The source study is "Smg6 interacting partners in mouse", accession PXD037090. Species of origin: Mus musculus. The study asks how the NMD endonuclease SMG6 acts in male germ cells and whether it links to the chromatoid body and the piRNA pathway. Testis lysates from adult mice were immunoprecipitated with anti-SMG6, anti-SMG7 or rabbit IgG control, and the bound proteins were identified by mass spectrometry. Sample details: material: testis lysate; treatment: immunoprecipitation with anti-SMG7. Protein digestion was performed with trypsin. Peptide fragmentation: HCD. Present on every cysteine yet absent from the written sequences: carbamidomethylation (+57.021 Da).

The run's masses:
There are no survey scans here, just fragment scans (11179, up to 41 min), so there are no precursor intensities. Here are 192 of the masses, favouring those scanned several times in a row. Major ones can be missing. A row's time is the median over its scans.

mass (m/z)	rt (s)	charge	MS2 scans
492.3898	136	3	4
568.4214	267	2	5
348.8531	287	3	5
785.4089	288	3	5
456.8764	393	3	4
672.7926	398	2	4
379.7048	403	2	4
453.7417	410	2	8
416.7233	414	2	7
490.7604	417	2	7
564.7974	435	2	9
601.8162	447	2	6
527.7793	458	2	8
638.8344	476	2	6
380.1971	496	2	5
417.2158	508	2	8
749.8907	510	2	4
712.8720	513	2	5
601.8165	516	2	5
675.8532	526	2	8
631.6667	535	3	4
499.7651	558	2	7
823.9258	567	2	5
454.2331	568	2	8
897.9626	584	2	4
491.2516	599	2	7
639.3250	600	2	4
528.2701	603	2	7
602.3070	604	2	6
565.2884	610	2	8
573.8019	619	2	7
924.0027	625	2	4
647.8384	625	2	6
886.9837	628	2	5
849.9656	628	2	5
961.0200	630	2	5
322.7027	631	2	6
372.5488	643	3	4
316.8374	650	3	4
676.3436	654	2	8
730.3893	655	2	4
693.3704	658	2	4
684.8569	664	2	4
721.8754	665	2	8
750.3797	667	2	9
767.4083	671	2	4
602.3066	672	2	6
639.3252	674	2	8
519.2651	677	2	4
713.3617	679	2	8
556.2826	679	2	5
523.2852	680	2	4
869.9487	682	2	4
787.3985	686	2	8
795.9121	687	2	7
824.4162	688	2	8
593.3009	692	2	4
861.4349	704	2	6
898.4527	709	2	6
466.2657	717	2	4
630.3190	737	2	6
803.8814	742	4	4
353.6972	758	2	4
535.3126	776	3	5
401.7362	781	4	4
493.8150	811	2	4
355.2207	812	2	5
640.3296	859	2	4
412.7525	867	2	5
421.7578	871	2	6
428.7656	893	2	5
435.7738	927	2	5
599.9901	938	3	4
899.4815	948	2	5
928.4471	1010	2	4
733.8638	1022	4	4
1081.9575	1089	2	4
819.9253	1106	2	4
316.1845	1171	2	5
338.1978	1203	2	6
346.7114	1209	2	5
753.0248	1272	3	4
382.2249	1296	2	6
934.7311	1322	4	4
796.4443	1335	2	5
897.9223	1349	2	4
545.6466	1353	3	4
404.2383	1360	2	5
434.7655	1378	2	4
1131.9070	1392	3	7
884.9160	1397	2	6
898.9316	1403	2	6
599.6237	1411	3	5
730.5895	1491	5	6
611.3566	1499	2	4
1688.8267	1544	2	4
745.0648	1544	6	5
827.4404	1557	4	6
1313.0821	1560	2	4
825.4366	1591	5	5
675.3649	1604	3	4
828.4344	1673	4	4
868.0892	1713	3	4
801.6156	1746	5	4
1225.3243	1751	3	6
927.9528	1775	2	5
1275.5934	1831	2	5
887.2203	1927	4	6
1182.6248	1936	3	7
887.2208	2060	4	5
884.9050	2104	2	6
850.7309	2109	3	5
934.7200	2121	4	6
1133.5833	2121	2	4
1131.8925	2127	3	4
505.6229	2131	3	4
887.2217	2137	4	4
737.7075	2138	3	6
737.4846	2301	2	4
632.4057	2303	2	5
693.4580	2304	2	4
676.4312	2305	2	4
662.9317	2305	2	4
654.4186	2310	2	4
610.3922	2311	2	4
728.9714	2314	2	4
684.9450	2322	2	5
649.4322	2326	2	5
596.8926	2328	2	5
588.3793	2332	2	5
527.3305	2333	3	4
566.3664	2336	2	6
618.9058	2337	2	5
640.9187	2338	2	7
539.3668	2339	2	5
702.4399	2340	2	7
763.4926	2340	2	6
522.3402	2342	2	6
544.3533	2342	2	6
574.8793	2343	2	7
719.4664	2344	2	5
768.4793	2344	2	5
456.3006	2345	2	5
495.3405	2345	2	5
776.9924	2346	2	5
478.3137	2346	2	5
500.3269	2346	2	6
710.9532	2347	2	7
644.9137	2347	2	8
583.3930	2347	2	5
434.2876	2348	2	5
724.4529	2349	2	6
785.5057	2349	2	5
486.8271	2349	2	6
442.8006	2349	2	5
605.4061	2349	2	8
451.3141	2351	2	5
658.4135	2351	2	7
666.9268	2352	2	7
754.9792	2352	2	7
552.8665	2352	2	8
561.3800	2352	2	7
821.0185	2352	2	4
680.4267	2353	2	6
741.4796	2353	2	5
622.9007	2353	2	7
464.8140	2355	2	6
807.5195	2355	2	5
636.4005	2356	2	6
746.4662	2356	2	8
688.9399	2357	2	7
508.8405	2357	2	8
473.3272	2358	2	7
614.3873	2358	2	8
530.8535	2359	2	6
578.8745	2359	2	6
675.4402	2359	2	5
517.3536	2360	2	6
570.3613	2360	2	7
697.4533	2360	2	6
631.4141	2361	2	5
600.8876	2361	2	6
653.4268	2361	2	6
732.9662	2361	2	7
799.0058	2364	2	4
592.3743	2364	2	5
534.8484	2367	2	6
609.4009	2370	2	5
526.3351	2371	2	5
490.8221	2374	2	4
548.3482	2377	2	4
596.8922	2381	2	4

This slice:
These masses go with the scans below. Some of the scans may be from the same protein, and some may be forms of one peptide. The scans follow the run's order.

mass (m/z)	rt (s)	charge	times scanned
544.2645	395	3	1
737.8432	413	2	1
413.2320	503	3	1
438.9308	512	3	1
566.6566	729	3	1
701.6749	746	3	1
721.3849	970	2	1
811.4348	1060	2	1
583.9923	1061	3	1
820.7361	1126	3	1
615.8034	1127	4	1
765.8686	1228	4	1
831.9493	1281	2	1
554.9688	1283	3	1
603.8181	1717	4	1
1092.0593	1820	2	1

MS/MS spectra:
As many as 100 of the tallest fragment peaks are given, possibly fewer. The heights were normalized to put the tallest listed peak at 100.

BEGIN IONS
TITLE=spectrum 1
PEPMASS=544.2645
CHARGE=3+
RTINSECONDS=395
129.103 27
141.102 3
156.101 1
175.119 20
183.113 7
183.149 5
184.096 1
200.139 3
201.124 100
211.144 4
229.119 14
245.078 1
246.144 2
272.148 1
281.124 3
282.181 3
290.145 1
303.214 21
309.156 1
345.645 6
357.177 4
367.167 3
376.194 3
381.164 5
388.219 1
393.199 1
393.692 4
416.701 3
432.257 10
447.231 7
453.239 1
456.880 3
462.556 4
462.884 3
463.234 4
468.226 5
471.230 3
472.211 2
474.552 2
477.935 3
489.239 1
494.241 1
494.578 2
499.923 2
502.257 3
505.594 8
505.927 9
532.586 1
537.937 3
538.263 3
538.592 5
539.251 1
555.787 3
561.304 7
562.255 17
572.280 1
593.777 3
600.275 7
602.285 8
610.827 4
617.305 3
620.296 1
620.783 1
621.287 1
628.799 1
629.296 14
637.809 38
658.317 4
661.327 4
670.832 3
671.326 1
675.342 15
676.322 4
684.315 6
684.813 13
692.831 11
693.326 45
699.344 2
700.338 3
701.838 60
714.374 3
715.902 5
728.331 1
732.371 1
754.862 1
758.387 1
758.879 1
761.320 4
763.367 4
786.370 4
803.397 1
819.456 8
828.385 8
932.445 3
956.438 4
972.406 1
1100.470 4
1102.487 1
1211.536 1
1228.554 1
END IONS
Peptide call: DLQARDEQNEEKR
Confidence: 99%
Source protein: Myosin-11 (Myh11, O08638)
Ion assignments:
175.119 → y1
201.124 → a2
229.119 → b2
245.078 → internal DE
272.148 → y4-H2O++
303.214 → y2
357.177 → b3
393.199 → y6-H2O++
393.692 → y6-NH3++
432.257 → y3
468.226 → y11+++
471.230 → internal QARD
538.263 → parent-H2O+++
538.592 → parent-NH3+++
561.304 → y4
593.777 → y9-NH3++
600.275 → b10++
602.285 → y9++
628.799 → y10-H2O++
629.296 → y10-NH3++
637.809 → y10++
658.317 → y5-NH3
675.342 → y5
692.831 → y11-H2O++
693.326 → y11-NH3++
699.344 → b6
701.838 → y11++
758.387 → y12++
786.370 → y6-NH3
803.397 → y6
828.385 → b7
932.445 → y7
956.438 → b8

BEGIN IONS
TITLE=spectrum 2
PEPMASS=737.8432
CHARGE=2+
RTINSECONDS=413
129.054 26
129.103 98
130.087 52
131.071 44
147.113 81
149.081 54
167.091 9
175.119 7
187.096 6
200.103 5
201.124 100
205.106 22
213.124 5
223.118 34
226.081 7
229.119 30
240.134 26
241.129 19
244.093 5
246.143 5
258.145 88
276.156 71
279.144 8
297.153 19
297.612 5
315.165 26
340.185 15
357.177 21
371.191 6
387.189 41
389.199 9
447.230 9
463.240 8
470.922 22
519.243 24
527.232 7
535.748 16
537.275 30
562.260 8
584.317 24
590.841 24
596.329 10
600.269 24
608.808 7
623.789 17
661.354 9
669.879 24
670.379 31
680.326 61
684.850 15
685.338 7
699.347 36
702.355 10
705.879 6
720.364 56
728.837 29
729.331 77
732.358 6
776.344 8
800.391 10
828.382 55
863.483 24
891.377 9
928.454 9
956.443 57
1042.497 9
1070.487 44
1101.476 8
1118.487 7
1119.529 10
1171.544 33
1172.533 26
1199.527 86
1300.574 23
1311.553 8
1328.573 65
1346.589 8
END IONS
Against scan 1, this peptide measures about 156.10 Da lighter. Recurring here: scan 1's b2, b3, b6, b7, b8 and b10++. Moved by the same mass, divided by the ion's charge: that scan's y2 to 147.113 (y1 here), y3 to 276.156 (y2 here), y5 to 519.243 (y4 here), y7 to 776.344 (y6 here), y11++ to 623.789 (y10++ here).
Peptide call: DLQARDEQNEEK
Confidence: 99%
Source protein: Myosin-11 (Myh11, O08638)
Ion assignments:
129.103 → y1-H2O
130.087 → y1-NH3
147.113 → y1
200.103 → internal QA
201.124 → a2
226.081 → internal NE-H2O
229.119 → b2
244.093 → internal NE
258.145 → y2-H2O
276.156 → y2
357.177 → b3
387.189 → y3-H2O
519.243 → y4
527.232 → b9-NH3++
535.748 → b9++
584.317 → b5
600.269 → b10++
623.789 → y10++
680.326 → y11++
699.347 → b6
728.837 → parent-H2O++
729.331 → parent-NH3++
776.344 → y6
800.391 → a7
828.382 → b7
891.377 → y7
928.454 → a8
956.443 → b8
1042.497 → a9
1070.487 → b9
1101.476 → y9-NH3
1199.527 → b10
1300.574 → a11
1311.553 → b11-NH3
1328.573 → b11

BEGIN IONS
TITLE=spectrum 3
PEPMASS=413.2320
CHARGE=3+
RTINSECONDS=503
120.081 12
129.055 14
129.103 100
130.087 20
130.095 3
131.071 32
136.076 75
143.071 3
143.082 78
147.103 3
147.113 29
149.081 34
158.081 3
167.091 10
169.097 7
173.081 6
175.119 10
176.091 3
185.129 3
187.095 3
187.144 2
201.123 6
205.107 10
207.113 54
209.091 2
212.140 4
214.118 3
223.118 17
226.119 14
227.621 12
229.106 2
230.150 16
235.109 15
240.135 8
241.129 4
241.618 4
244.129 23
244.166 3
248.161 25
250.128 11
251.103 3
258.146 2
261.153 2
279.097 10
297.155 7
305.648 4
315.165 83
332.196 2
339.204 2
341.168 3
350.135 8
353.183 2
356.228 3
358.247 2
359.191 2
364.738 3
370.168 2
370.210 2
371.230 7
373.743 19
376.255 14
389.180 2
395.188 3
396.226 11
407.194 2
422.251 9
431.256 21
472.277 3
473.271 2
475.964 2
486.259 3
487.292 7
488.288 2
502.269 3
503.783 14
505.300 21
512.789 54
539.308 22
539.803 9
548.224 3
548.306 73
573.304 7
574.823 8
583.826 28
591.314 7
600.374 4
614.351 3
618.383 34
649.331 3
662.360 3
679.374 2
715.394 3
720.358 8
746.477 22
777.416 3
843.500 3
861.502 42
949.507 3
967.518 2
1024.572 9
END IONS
Peptide call: AAAYDKLEKTK
Confidence: 99%
Source protein: Myosin-11 (Myh11, O08638)
Ion assignments:
129.103 → y1-H2O
130.087 → y1-NH3
136.076 → immonium Y
143.082 → b2
147.113 → y1
207.113 → internal AY-CO
214.118 → b3
230.150 → y2-H2O
235.109 → internal AY
240.135 → internal EK-H2O
244.129 → internal DK
248.161 → y2
251.103 → internal YD-CO
258.146 → internal EK
279.097 → internal YD
350.135 → internal AYD
358.247 → y3-H2O
359.191 → internal EKT
364.738 → y6-H2O++
371.230 → internal KLE
373.743 → y6++
376.255 → y3
407.194 → internal YDK
422.251 → y7-H2O++
431.256 → y7++
472.277 → internal LEKT
486.259 → internal DKLE
487.292 → y4-H2O
503.783 → y8-H2O++
505.300 → y4
512.789 → y8++
548.306 → y9++
574.823 → y10-H2O++
583.826 → y10++
600.374 → y5-H2O
618.383 → y5
746.477 → y6
843.500 → y7-H2O
861.502 → y7
1024.572 → y8

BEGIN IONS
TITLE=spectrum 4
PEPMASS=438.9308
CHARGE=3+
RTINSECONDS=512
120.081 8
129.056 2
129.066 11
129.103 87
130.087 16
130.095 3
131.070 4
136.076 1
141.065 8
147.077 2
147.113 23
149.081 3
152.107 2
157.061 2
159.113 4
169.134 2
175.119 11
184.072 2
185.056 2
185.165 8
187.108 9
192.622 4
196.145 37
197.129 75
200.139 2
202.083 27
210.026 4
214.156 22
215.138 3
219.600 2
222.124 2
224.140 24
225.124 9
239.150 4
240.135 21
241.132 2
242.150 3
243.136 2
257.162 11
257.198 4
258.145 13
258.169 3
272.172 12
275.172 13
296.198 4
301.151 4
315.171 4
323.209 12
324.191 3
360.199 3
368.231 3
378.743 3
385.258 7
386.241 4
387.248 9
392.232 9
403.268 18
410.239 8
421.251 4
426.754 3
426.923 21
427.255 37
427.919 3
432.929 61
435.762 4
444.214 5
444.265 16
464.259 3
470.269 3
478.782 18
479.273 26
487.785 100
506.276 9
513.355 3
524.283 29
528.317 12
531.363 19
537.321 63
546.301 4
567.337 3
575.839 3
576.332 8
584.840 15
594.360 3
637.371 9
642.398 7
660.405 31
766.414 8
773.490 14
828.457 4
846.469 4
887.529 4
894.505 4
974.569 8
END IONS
Peptide call: QIVSNLEKKQK
Confidence: 50%
Other possibilities: QLVSNLEKKQK (prob. 50%)
I/L variants: identical fragment masses.
Source protein: Myosin-11 (Myh11, O08638) (or a close relative)
Ion assignments (first sequence):
129.103 → y1-H2O
130.087 → y1-NH3
147.113 → y1
159.113 → internal VS-CO
184.072 → internal SN-H2O
187.108 → internal VS
202.083 → internal SN
214.156 → a2
215.138 → internal LE-CO
224.140 → b2-H2O
225.124 → b2-NH3
242.150 → b2
243.136 → internal LE
257.162 → y2-H2O
257.198 → internal KK
258.145 → y2-NH3
275.172 → y2
301.151 → internal VSN
323.209 → b3-H2O
324.191 → b3-NH3
385.258 → y3-H2O
386.241 → y3-NH3
387.248 → y6++
403.268 → y3
410.239 → b4-H2O
432.929 → parent-H2O+++
444.265 → y7++
478.782 → y8-H2O++
479.273 → y8-NH3++
487.785 → y8++
513.355 → y4-H2O
524.283 → b5-H2O
528.317 → y9-H2O++
531.363 → y4
537.321 → y9++
575.839 → b10-H2O++
584.840 → b10++
637.371 → b6-H2O
642.398 → y5-H2O
660.405 → y5
766.414 → b7-H2O
773.490 → y6
887.529 → y7
894.505 → b8-H2O
974.569 → y8

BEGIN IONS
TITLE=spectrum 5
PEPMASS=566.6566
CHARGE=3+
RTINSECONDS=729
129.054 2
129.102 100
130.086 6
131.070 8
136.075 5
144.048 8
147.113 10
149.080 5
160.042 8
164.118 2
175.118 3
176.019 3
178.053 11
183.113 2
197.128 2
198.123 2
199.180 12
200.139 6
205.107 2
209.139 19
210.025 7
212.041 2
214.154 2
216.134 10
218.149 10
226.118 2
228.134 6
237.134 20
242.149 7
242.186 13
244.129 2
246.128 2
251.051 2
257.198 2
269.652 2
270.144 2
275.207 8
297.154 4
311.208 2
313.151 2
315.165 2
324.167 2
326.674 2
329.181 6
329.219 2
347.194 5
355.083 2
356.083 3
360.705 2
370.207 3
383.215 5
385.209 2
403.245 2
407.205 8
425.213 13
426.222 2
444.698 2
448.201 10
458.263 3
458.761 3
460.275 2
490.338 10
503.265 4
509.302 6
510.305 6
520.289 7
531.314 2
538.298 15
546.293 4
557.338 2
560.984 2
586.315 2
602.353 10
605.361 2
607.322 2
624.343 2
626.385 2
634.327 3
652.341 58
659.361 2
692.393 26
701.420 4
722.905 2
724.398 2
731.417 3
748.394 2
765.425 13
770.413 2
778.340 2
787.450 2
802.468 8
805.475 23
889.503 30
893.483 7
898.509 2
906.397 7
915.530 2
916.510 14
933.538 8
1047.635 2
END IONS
Peptide call: HVSTLNIQLSDSKKK
Confidence: 99%
Source protein: Myosin-11 (Myh11, O08638)
Ion assignments:
129.102 → y1-H2O
130.086 → y1-NH3
147.113 → y1
198.123 → internal SK-H2O
200.139 → internal LN-CO
209.139 → a2
214.154 → internal IQ-CO
216.134 → internal SK
228.134 → internal LN
237.134 → b2
242.149 → internal IQ
257.198 → y2-H2O
269.652 → b5++
275.207 → y2
324.167 → b3
326.674 → b6++
329.181 → internal TLN
383.215 → b7++
403.245 → y7++
407.205 → b4-H2O
425.213 → b4
458.263 → y8-H2O++
458.761 → y8-NH3++
490.338 → y4
510.305 → a5
520.289 → b5-H2O
538.298 → b5
560.984 → parent-NH3+++
605.361 → y5
624.343 → a6
634.327 → b6-H2O
652.341 → b6
692.393 → y6
722.905 → y13-NH3++
731.417 → y13++
748.394 → b7-NH3
765.425 → b7
805.475 → y7
893.483 → b8
915.530 → y8-H2O
916.510 → y8-NH3
933.538 → y8
Another precursor seems to contribute: LKSTVAALEAK (2+), giving y2 218.149, b2 242.186, b3 329.219, y3 347.194, y4 460.275, y5 531.314, y6 602.353, y7 701.420, y8 802.468, y9 889.503

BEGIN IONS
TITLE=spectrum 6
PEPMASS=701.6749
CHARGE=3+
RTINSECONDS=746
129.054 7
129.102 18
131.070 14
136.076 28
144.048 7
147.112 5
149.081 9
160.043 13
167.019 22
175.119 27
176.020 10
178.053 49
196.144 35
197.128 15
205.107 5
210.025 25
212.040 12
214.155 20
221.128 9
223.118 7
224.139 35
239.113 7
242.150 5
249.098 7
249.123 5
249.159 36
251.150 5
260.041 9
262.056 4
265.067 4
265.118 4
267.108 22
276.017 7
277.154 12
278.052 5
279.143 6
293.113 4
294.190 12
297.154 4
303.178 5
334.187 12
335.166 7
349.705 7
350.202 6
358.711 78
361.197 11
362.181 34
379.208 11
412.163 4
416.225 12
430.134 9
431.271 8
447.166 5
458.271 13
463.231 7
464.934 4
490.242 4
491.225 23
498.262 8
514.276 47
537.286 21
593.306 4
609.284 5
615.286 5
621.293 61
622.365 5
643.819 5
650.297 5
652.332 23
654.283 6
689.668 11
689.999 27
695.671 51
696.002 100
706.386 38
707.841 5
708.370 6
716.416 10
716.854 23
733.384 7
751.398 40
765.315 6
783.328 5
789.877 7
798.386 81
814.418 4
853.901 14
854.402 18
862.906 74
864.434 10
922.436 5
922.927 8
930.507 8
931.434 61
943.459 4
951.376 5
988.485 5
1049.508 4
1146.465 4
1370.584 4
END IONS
Peptide call: QLHEYETELEDERKQR
Confidence: 99%
Source protein: Myosin-11 (Myh11, O08638)
Ion assignments:
136.076 → immonium Y
175.119 → y1
214.155 → a2
224.139 → b2-H2O
239.113 → internal HE-CO
242.150 → b2
249.098 → internal HE-H2O
251.150 → internal LH
265.118 → internal EY-CO
267.108 → internal HE
293.113 → internal EY
294.190 → y4++
303.178 → y2
349.705 → y5-H2O++
358.711 → y5++
361.197 → b3-H2O
362.181 → b3-NH3
379.208 → b3
416.225 → y6++
431.271 → y3
490.242 → b4-H2O
491.225 → b4-NH3
537.286 → y8++
621.293 → y14+++
643.819 → y10-NH3++
652.332 → y10++
654.283 → b5-NH3
695.671 → parent-H2O+++
696.002 → parent-NH3+++
716.416 → y5
716.854 → y11++
783.328 → b6-NH3
789.877 → y12-NH3++
798.386 → y12++
814.418 → y6-NH3
853.901 → y13-H2O++
854.402 → y13-H2O++ isotope
862.906 → y13++
922.436 → y14-H2O++
922.927 → y14-NH3++
931.434 → y14++
943.459 → y7-NH3
1370.584 → b11-NH3

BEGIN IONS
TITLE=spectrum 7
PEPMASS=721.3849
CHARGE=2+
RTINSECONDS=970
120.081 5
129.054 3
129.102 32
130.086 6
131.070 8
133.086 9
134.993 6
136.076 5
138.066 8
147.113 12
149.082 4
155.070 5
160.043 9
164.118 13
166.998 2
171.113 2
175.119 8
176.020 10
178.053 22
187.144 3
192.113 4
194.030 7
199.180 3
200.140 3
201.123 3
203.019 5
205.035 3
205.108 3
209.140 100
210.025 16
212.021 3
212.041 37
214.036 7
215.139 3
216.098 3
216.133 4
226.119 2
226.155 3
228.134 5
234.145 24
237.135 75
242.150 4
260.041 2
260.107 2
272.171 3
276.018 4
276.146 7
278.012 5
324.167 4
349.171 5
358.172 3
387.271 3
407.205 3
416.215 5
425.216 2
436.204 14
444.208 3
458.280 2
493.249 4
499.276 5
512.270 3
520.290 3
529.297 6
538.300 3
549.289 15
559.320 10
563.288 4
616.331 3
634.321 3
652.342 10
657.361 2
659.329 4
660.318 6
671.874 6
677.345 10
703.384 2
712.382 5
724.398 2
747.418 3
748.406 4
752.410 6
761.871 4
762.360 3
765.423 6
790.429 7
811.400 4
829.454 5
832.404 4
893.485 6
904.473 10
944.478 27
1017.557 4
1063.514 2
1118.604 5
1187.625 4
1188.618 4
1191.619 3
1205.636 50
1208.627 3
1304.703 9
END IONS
Compared with scan 5, this peptide measures about 256.19 Da lighter. Recurring here: that scan's b2, b3, b4, b5, b6, b7, b8 and y1. Moved by the same mass: that scan's y4 to 234.145 (y2 here), y5 to 349.171 (y3 here), y6 to 436.204 (y4 here), y7 to 549.289 (y5 here), y8 to 677.345 (y6 here).
Peptide call: HVSTLNIQLSDSK
Confidence: 99%
Source protein: Myosin-11 (Myh11, O08638)
Ion assignments:
129.102 → y1-H2O
130.086 → y1-NH3
147.113 → y1
187.144 → internal TL-CO
200.140 → internal LN-CO
201.123 → internal LS
209.140 → a2
215.139 → internal TL
216.133 → y2-H2O
228.134 → internal LN
234.145 → y2
237.135 → b2
242.150 → internal IQ
324.167 → b3
349.171 → y3
407.205 → b4-H2O
416.215 → internal STLN
425.216 → b4
436.204 → y4
444.208 → internal QLSD
520.290 → b5-H2O
538.300 → b5
549.289 → y5
652.342 → b6
659.329 → y6-H2O
660.318 → y6-NH3
677.345 → y6
712.382 → parent-H2O++
747.418 → b7-H2O
748.406 → b7-NH3
765.423 → b7
790.429 → y7
893.485 → b8
904.473 → y8
1017.557 → y9
1118.604 → y10
1187.625 → y11-H2O
1188.618 → y11-NH3
1205.636 → y11
1208.627 → b11
1304.703 → y12

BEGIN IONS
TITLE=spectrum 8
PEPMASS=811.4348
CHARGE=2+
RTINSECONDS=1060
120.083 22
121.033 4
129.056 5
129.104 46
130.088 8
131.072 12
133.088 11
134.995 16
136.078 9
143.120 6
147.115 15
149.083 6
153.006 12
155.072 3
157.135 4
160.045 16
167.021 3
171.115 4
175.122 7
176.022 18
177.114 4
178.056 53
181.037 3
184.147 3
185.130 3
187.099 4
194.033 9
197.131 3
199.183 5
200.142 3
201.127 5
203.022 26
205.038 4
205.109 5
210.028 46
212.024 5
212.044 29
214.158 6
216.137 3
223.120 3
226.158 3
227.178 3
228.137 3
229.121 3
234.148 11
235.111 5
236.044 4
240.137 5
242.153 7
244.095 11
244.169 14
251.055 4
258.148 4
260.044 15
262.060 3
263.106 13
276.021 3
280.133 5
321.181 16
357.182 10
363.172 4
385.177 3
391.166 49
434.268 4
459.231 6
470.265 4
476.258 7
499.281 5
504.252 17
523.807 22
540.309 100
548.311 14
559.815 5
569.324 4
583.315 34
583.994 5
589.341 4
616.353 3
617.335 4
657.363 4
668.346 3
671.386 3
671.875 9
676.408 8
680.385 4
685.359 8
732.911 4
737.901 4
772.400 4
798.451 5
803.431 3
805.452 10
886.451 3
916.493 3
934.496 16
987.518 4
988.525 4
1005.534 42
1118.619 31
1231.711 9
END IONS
Peptide call: FDQLLAEEKNISSK
Confidence: 90%
Source protein: Myosin-11 (Myh11, O08638)
Ion assignments:
120.083 → immonium F
129.104 → y1-H2O
130.088 → y1-NH3
147.115 → y1
216.137 → y2-H2O
234.148 → y2
235.111 → a2
263.106 → b2
321.181 → y3
357.182 → internal DQL
363.172 → a3
391.166 → b3
434.268 → y4
470.265 → internal DQLL
476.258 → a4
504.252 → b4
548.311 → y5
559.815 → y10++
589.341 → a5
616.353 → y11++
617.335 → b5
671.386 → y12-H2O++
671.875 → y12-NH3++
676.408 → y6
680.385 → y12++
737.901 → y13++
805.452 → y7
916.493 → y8-H2O
934.496 → y8
987.518 → y9-H2O
988.525 → y9-H2O isotope
1005.534 → y9
1118.619 → y10
1231.711 → y11

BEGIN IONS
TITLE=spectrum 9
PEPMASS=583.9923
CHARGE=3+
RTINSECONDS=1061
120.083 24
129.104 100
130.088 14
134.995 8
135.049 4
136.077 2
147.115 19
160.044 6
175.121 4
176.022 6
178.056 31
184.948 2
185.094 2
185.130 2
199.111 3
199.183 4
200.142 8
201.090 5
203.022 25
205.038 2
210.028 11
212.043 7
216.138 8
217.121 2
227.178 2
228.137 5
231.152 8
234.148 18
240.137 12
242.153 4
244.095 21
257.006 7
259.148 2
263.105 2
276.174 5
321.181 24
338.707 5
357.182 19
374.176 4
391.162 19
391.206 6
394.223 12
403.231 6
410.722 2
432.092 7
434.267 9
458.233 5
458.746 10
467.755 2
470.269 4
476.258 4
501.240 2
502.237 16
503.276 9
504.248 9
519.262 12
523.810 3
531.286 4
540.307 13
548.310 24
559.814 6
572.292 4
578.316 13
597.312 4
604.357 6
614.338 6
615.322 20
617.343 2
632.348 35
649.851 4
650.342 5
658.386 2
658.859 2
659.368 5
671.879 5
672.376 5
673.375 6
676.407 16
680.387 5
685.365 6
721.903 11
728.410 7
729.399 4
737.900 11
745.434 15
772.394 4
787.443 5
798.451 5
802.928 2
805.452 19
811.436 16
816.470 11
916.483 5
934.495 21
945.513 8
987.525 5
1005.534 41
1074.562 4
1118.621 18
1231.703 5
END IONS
Relative to scan 8, this peptide measures about 128.10 Da heavier. Shared peaks include scan 8's y7, y8, y9, y10, y10++, y11, y12++ and y13++. Shifted by that mass: that scan's b2 to 391.206 (b3 here), b3 to 519.262 (b4 here), b4 to 632.348 (b5 here), b5 to 745.434 (b6 here).
Peptide call: KFDQLLAEEKNISSK
Confidence: 90%
Source protein: Myosin-11 (Myh11, O08638)
Ion assignments:
120.083 → immonium F
129.104 → y1-H2O
130.088 → y1-NH3
147.115 → y1
185.130 → internal LA
199.183 → internal LL-CO
200.142 → internal NI-CO
201.090 → internal AE
216.138 → y2-H2O
217.121 → y2-NH3
227.178 → internal LL
228.137 → internal NI
234.148 → y2
242.153 → internal QL
244.095 → internal DQ
259.148 → b2-NH3
263.105 → internal FD
276.174 → b2
321.181 → y3
338.707 → y6++
357.182 → internal DQL
374.176 → b3-NH3
391.206 → b3
394.223 → y7-H2O++
403.231 → y7++
434.267 → y4
458.233 → internal AEEK
458.746 → y8-H2O++
467.755 → y8++
470.269 → internal DQLL
501.240 → internal EEKN
502.237 → b4-NH3
503.276 → y9++
504.248 → internal FDQL
519.262 → b4
531.286 → y5-NH3
548.310 → y5
559.814 → y10++
578.316 → parent-NH3+++
604.357 → a5
614.338 → b5-H2O
615.322 → b5-NH3
632.348 → b5
649.851 → b11-H2O++
650.342 → b11-NH3++
658.859 → b11++
671.879 → y12-NH3++
672.376 → y12-NH3++ isotope
676.407 → y6
680.387 → y12++
728.410 → b6-NH3
737.900 → y13++
745.434 → b6
787.443 → y7-H2O
802.928 → y14-NH3++
805.452 → y7
811.436 → y14++
816.470 → b7
916.483 → y8-H2O
934.495 → y8
945.513 → b8
987.525 → y9-H2O
1005.534 → y9
1074.562 → b9
1118.621 → y10
1231.703 → y11

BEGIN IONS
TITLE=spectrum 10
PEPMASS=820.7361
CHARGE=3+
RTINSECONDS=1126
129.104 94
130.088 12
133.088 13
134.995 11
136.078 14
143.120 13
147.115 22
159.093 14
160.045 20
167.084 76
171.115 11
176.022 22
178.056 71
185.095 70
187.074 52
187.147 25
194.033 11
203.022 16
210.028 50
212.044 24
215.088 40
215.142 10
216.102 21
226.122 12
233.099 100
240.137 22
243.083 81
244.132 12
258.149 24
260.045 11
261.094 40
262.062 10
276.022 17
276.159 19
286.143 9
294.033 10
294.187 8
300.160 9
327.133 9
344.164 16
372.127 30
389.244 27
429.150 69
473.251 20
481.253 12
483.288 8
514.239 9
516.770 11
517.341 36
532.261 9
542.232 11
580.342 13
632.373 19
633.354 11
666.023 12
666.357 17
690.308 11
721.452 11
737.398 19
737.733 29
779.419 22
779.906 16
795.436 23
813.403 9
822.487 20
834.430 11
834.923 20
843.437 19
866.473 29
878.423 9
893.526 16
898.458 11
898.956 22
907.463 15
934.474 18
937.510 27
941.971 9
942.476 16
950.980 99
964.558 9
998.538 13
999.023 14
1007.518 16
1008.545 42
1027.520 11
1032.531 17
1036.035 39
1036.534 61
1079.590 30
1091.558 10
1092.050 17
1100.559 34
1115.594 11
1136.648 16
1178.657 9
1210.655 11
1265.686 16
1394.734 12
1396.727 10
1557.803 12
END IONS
Peptide call: EMEGLSQQYEEKAAAYDKLEK
Confidence: 90%
Source protein: Myosin-11 (Myh11, O08638)
Ion assignments:
129.104 → y1-H2O
130.088 → y1-NH3
136.078 → immonium Y
143.120 → internal GL-CO
147.115 → y1
171.115 → internal GL
187.074 → internal EG
216.102 → internal SQ
233.099 → a2
243.083 → b2-H2O
244.132 → internal DK
258.149 → y2-H2O
261.094 → b2
276.159 → y2
300.160 → internal EGL
344.164 → internal SQQ
372.127 → b3-H2O
389.244 → y3
429.150 → b4-H2O
517.341 → y4
542.232 → b5-H2O
632.373 → y5
633.354 → y11++
795.436 → y6
834.430 → y14-H2O++
834.923 → y14-NH3++
843.437 → y14++
866.473 → y7
898.458 → y15-H2O++
898.956 → y15-NH3++
907.463 → y15++
937.510 → y8
941.971 → y16-H2O++
942.476 → y16-H2O++ isotope
950.980 → y16++
1007.518 → y17++
1008.545 → y9
1027.520 → y18-NH3++
1036.035 → y18++
1036.534 → y18++ isotope
1091.558 → y19-H2O++
1092.050 → y19-NH3++
1100.559 → y19++
1136.648 → y10
1265.686 → y11
1394.734 → y12
1557.803 → y13

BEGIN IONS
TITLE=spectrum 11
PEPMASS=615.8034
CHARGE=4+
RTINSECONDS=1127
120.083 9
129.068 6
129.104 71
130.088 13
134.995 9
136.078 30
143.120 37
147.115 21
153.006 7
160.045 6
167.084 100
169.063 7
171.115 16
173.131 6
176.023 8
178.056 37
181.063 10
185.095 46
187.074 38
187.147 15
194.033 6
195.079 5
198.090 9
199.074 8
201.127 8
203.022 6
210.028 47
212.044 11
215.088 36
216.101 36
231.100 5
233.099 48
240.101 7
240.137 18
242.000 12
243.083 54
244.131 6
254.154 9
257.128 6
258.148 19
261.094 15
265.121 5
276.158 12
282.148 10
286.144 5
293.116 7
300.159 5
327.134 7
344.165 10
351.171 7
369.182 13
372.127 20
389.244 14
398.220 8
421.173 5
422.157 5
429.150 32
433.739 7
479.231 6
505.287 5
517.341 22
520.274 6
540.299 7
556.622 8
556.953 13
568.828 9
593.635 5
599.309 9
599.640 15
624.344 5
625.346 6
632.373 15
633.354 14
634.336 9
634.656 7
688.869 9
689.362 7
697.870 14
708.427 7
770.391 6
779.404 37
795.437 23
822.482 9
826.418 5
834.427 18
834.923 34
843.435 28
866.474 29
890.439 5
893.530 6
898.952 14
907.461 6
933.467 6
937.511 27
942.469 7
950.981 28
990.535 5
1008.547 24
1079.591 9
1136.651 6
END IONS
The same neutral mass as scan 10, in a different charge state and at about the same time. Recurring here: scan 10's y7, y8, y9, y10, y11++, y14++, y15++ and y16++.
Peptide call: EMEGLSQQYEEKAAAYDKLEK
Confidence: 90%
Source protein: Myosin-11 (Myh11, O08638)
Ion assignments:
129.104 → y1-H2O
130.088 → y1-NH3
136.078 → immonium Y
143.120 → internal GL-CO
147.115 → y1
169.063 → internal EG-H2O
171.115 → internal GL
173.131 → internal LS-CO
187.074 → internal EG
198.090 → internal SQ-H2O
201.127 → internal LS
216.101 → internal SQ
233.099 → a2
243.083 → b2-H2O
244.131 → internal DK
257.128 → internal QQ
258.148 → y2-H2O
261.094 → b2
265.121 → internal YE-CO
276.158 → y2
282.148 → internal EGL-H2O
293.116 → internal YE
300.159 → internal EGL
372.127 → b3-H2O
389.244 → y3
398.220 → y6++
429.150 → b4-H2O
433.739 → y7++
517.341 → y4
568.828 → y10++
624.344 → y11-H2O++
632.373 → y5
633.354 → y11++
688.869 → y12-H2O++
689.362 → y12-NH3++
697.870 → y12++
770.391 → y13-H2O++
779.404 → y13++
795.437 → y6
834.427 → y14-H2O++
834.923 → y14-NH3++
843.435 → y14++
866.474 → y7
898.952 → y15-NH3++
907.461 → y15++
937.511 → y8
942.469 → y16-NH3++
950.981 → y16++
990.535 → y9-H2O
1008.547 → y9
1136.651 → y10

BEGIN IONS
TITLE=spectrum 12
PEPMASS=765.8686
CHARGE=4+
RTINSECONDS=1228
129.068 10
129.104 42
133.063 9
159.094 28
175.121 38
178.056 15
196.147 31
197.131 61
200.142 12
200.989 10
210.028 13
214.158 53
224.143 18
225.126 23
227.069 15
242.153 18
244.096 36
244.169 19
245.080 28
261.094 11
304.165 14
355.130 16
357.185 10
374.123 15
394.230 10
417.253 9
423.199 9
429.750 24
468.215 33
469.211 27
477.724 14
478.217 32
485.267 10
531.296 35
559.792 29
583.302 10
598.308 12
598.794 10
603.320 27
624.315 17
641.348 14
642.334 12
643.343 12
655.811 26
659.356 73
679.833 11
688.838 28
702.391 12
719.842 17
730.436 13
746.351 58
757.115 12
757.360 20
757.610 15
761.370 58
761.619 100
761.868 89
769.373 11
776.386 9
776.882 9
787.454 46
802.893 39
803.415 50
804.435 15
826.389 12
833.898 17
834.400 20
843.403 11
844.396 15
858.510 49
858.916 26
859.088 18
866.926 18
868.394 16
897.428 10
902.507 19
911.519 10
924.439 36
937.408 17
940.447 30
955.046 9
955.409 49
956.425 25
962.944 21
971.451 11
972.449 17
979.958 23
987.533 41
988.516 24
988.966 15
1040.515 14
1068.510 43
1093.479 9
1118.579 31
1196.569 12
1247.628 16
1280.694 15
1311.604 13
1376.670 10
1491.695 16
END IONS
Peptide call: QLEDERNSLQDQLDEEMEAKQNLER
Confidence: 90%
Source protein: Myosin-11 (Myh11, O08638)
Ion assignments:
175.121 → y1
200.142 → internal AK
214.158 → a2
224.143 → b2-H2O
225.126 → b2-NH3
227.069 → internal ED-H2O
242.153 → b2
244.096 → internal QD
245.080 → internal ED
261.094 → internal EM
304.165 → y2
357.185 → internal LQD
374.123 → internal EDE
394.230 → y6++
417.253 → y3
429.750 → y7++
468.215 → b4-H2O
477.724 → b8-H2O++
478.217 → b8-NH3++
485.267 → y8-H2O++
531.296 → y4
559.792 → y9++
598.794 → b10-NH3++
624.315 → y10++
641.348 → y5-H2O
642.334 → y5-NH3
655.811 → b11-H2O++
659.356 → y5
679.833 → y11-H2O++
688.838 → y11++
719.842 → b12-H2O++
746.351 → y12++
761.370 → parent-H2O++++
761.619 → parent-NH3++++
761.868 → parent-NH3++++ isotope
776.386 → b13-H2O++
776.882 → b13-NH3++
787.454 → y6
802.893 → y13++
833.898 → b14-H2O++
834.400 → b14-H2O++ isotope
859.088 → y21+++
866.926 → y14++
868.394 → b7-NH3
897.428 → y22+++
924.439 → y15++
940.447 → y23+++
962.944 → b16-H2O++
972.449 → b8
979.958 → y16-NH3++
987.533 → y8
1068.510 → b9-NH3
1093.479 → b18-NH3++
1118.579 → y9
1196.569 → b10-NH3
1247.628 → y10
1311.604 → b11-NH3
1376.670 → y11
1491.695 → y12

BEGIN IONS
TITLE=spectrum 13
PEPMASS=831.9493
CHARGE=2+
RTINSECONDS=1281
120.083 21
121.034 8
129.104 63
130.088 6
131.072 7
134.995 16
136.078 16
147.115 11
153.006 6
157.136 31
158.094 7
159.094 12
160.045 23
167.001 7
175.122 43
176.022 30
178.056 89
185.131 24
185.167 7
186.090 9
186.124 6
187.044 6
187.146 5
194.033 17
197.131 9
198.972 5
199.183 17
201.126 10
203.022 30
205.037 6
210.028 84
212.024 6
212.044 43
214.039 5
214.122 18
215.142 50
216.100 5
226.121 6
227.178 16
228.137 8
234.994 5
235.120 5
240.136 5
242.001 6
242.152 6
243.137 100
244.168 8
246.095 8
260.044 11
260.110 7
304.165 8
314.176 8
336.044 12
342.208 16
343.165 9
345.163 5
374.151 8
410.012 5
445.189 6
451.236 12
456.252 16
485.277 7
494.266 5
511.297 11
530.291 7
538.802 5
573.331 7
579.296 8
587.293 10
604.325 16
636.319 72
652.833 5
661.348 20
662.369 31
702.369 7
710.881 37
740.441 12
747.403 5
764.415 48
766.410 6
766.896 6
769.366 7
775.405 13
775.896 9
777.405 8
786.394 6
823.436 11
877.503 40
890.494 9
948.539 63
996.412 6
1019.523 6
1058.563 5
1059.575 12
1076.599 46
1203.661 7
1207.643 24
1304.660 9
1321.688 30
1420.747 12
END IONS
Peptide call: LEVNMQALKGQFER
Confidence: 90%
Source protein: Myosin-11 (Myh11, O08638)
Ion assignments:
120.083 → immonium F
157.136 → internal AL-CO
158.094 → y1-NH3
175.122 → y1
185.131 → internal AL
186.090 → internal GQ
186.124 → internal KG
214.122 → internal VN
215.142 → a2
243.137 → b2
246.095 → internal NM
260.110 → internal MQ
304.165 → y2
342.208 → b3
343.165 → internal EVN
345.163 → internal VNM
374.151 → internal NMQ
445.189 → internal NMQA
451.236 → y3
456.252 → b4
530.291 → y9-NH3++
538.802 → y9++
579.296 → y4
587.293 → b5
604.325 → y10++
636.319 → y5
652.833 → y11-NH3++
661.348 → y11++
702.369 → y12-NH3++
710.881 → y12++
764.415 → y6
766.896 → y13-NH3++
769.366 → b7-NH3
775.405 → y13++
786.394 → b7
823.436 → parent-NH3++
877.503 → y7
948.539 → y8
1059.575 → y9-NH3
1076.599 → y9
1207.643 → y10
1304.660 → y11-NH3
1321.688 → y11
1420.747 → y12

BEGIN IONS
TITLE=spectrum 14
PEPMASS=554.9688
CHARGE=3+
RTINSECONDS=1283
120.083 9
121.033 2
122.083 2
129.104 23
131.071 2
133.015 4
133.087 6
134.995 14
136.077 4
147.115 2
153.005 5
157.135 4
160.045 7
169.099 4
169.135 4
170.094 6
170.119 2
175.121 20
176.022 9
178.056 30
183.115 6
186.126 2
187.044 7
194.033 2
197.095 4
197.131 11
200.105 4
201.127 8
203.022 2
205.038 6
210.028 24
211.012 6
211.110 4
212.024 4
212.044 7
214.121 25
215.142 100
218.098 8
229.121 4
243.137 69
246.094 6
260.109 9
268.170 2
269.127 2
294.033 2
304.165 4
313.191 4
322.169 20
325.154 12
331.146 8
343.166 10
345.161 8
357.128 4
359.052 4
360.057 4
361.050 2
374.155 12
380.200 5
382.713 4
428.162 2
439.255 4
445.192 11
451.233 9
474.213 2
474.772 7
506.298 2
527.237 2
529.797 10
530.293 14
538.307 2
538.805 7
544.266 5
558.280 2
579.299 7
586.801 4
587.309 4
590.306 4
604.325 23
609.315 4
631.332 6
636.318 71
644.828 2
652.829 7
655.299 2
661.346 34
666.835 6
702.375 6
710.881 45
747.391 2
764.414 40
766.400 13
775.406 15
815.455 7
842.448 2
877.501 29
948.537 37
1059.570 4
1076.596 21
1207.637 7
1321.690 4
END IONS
Same neutral mass as scan 13, in a different charge state and at about the same time. Shared peaks include that scan's y9, y9++, y10, y10++, y11, y11++, y12++ and y13++.
Peptide call: LEVNMQALKGQFER
Confidence: 90%
Source protein: Myosin-11 (Myh11, O08638)
Ion assignments:
120.083 → immonium F
175.121 → y1
186.126 → internal KG
200.105 → internal QA
201.127 → internal EV-CO
211.110 → internal EV-H2O
214.121 → internal VN
215.142 → a2
218.098 → internal NM-CO
229.121 → internal EV
243.137 → b2
246.094 → internal NM
260.109 → internal MQ
304.165 → y2
313.191 → internal QAL
325.154 → internal EVN-H2O
331.146 → internal MQA
343.166 → internal EVN
345.161 → internal VNM
374.155 → internal NMQ
382.713 → y6++
439.255 → y7++
445.192 → internal NMQA
451.233 → y3
474.772 → y8++
529.797 → y9-H2O++
530.293 → y9-NH3++
538.805 → y9++
579.299 → y4
604.325 → y10++
636.318 → y5
652.829 → y11-NH3++
661.346 → y11++
702.375 → y12-NH3++
710.881 → y12++
747.391 → y6-NH3
764.414 → y6
766.400 → y13-H2O++
775.406 → y13++
877.501 → y7
948.537 → y8
1059.570 → y9-NH3
1076.596 → y9
1207.637 → y10
1321.690 → y11

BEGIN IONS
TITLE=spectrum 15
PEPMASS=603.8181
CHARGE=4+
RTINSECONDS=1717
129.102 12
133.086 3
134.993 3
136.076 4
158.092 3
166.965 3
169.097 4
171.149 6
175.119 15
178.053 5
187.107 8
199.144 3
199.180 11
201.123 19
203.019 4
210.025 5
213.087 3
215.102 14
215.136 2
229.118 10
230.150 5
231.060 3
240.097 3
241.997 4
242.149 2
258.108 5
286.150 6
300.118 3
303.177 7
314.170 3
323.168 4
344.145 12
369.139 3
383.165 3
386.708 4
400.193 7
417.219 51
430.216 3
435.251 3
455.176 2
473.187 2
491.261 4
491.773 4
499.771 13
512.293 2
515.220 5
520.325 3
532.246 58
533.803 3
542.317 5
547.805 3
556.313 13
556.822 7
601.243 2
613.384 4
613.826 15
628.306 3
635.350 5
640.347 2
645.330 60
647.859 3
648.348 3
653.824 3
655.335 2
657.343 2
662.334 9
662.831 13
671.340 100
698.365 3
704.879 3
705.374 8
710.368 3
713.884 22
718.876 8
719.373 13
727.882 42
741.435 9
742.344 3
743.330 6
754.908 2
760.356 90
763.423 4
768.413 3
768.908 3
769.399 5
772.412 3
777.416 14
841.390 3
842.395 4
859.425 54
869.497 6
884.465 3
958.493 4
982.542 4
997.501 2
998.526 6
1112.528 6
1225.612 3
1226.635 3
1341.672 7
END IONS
Peptide call: TKNRLQQELDDLVVDLDNQR
Confidence: 99%
Source protein: Myosin-11 (Myh11, O08638)
Ion assignments:
158.092 → y1-NH3
171.149 → internal VV-CO
175.119 → y1
187.107 → internal VD-CO
199.144 → internal VV
201.123 → internal LD-CO
215.102 → internal VD
229.118 → internal LD
230.150 → b2
231.060 → internal DD
240.097 → internal QE-H2O
242.149 → internal LQ
258.108 → internal QE
286.150 → y2-NH3
303.177 → y2
314.170 → internal VVD
323.168 → y5++
344.145 → internal LDD
400.193 → y3-NH3
417.219 → y3
430.216 → y7++
435.251 → b7++
473.187 → internal ELDD
491.261 → b8-NH3++
499.771 → b8++
512.293 → internal NRLQ
515.220 → y4-NH3
532.246 → y4
547.805 → b9-NH3++
556.313 → b9++
613.826 → b10++
628.306 → y5-NH3
645.330 → y5
662.334 → b11-H2O++
662.831 → b11-NH3++
671.340 → b11++
718.876 → b12-H2O++
719.373 → b12-NH3++
727.882 → b12++
741.435 → b6
742.344 → y6-H2O
743.330 → y6-NH3
760.356 → y6
768.413 → b13-H2O++
768.908 → b13-NH3++
777.416 → b13++
842.395 → y7-NH3
859.425 → y7
869.497 → b7
884.465 → b15++
958.493 → y8
998.526 → b8
1226.635 → b10
1341.672 → b11

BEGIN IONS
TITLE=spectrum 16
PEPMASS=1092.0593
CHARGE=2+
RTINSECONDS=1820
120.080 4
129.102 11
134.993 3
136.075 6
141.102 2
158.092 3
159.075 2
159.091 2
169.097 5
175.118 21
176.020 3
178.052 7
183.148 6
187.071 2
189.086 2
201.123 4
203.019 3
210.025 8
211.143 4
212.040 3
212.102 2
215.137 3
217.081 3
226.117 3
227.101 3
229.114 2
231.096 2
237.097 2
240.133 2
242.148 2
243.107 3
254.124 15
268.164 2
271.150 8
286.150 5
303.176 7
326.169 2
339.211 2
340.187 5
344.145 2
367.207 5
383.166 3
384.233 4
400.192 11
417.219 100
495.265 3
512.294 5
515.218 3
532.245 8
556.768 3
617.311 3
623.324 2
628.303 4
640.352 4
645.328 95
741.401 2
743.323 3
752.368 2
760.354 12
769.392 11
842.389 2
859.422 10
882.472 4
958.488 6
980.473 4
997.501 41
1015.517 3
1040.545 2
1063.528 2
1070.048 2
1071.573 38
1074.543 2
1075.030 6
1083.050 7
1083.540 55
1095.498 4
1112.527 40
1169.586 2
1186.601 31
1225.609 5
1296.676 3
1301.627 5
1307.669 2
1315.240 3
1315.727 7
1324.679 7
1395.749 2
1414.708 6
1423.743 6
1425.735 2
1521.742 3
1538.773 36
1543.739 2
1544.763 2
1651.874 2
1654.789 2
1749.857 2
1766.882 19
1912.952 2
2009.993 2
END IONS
Against scan 15, the neutral mass is about 229.14 Da lighter. The peaks in common include scan 15's y1, y2, y3, y4, y5, y6, y7 and y8. Moved by the same mass: scan 15's b6 to 512.294 (b4 here), b7 to 640.352 (b5 here), b8 to 769.392 (b6 here), b10 to 997.501 (b8 here), b11 to 1112.527 (b9 here).
Peptide call: NRLQQELDDLVVDLDNQR
Confidence: 99%
Source protein: Myosin-11 (Myh11, O08638)
Ion assignments:
158.092 → y1-NH3
175.118 → y1
242.148 → internal LQ
243.107 → internal NQ
254.124 → b2-NH3
271.150 → b2
286.150 → y2-NH3
303.176 → y2
344.145 → internal LDD
367.207 → b3-NH3
384.233 → b3
400.192 → y3-NH3
417.219 → y3
495.265 → b4-NH3
512.294 → b4
515.218 → y4-NH3
532.245 → y4
556.768 → b9++
623.324 → b5-NH3
628.303 → y5-NH3
640.352 → b5
645.328 → y5
741.401 → a6
743.323 → y6-NH3
752.368 → b6-NH3
760.354 → y6
769.392 → b6
842.389 → y7-NH3
859.422 → y7
882.472 → b7
958.488 → y8
980.473 → b8-NH3
997.501 → b8
1071.573 → y9
1083.050 → parent-H2O++
1083.540 → parent-NH3++
1095.498 → b9-NH3
1112.527 → b9
1186.601 → y10
1225.609 → b10
1296.676 → a11
1301.627 → y11
1324.679 → b11
1395.749 → a12
1414.708 → y12
1423.743 → b12
1521.742 → b13-NH3
1538.773 → b13
1543.739 → y13
1654.789 → y14-NH3
1749.857 → b15-NH3
1766.882 → b15
1912.952 → y16

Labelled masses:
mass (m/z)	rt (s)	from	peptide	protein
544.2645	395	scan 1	DLQARDEQNEEKR	Myh11
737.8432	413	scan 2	DLQARDEQNEEK	Myh11
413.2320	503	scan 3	AAAYDKLEKTK	Myh11
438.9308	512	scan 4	QIVSNLEKKQK (I or L uncertain)	Myh11 (or a close relative)
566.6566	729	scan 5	HVSTLNIQLSDSKKK	Myh11
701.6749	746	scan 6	QLHEYETELEDERKQR	Myh11
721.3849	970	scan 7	HVSTLNIQLSDSK	Myh11
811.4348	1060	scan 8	FDQLLAEEKNISSK	Myh11
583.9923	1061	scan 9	KFDQLLAEEKNISSK	Myh11
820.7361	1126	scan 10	EMEGLSQQYEEKAAAYDKLEK	Myh11
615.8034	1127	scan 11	EMEGLSQQYEEKAAAYDKLEK	Myh11
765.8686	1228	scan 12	QLEDERNSLQDQLDEEMEAKQNLER	Myh11
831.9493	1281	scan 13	LEVNMQALKGQFER	Myh11
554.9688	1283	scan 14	LEVNMQALKGQFER	Myh11
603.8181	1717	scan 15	TKNRLQQELDDLVVDLDNQR	Myh11
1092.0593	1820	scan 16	NRLQQELDDLVVDLDNQR	Myh11

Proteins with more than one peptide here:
- Scans 1, 2, 3, 4, 5, 6, 7, 8, 9, 10, 11, 12, 13, 14, 15 and 16: 14 peptides of Myosin-11 (Myh11, O08638). These scans cover residues 1340-1379, 1400-1466, 1565-1591 and 1597-1612 of its 1972 residues. 1 of the peptides could also come from a close relative.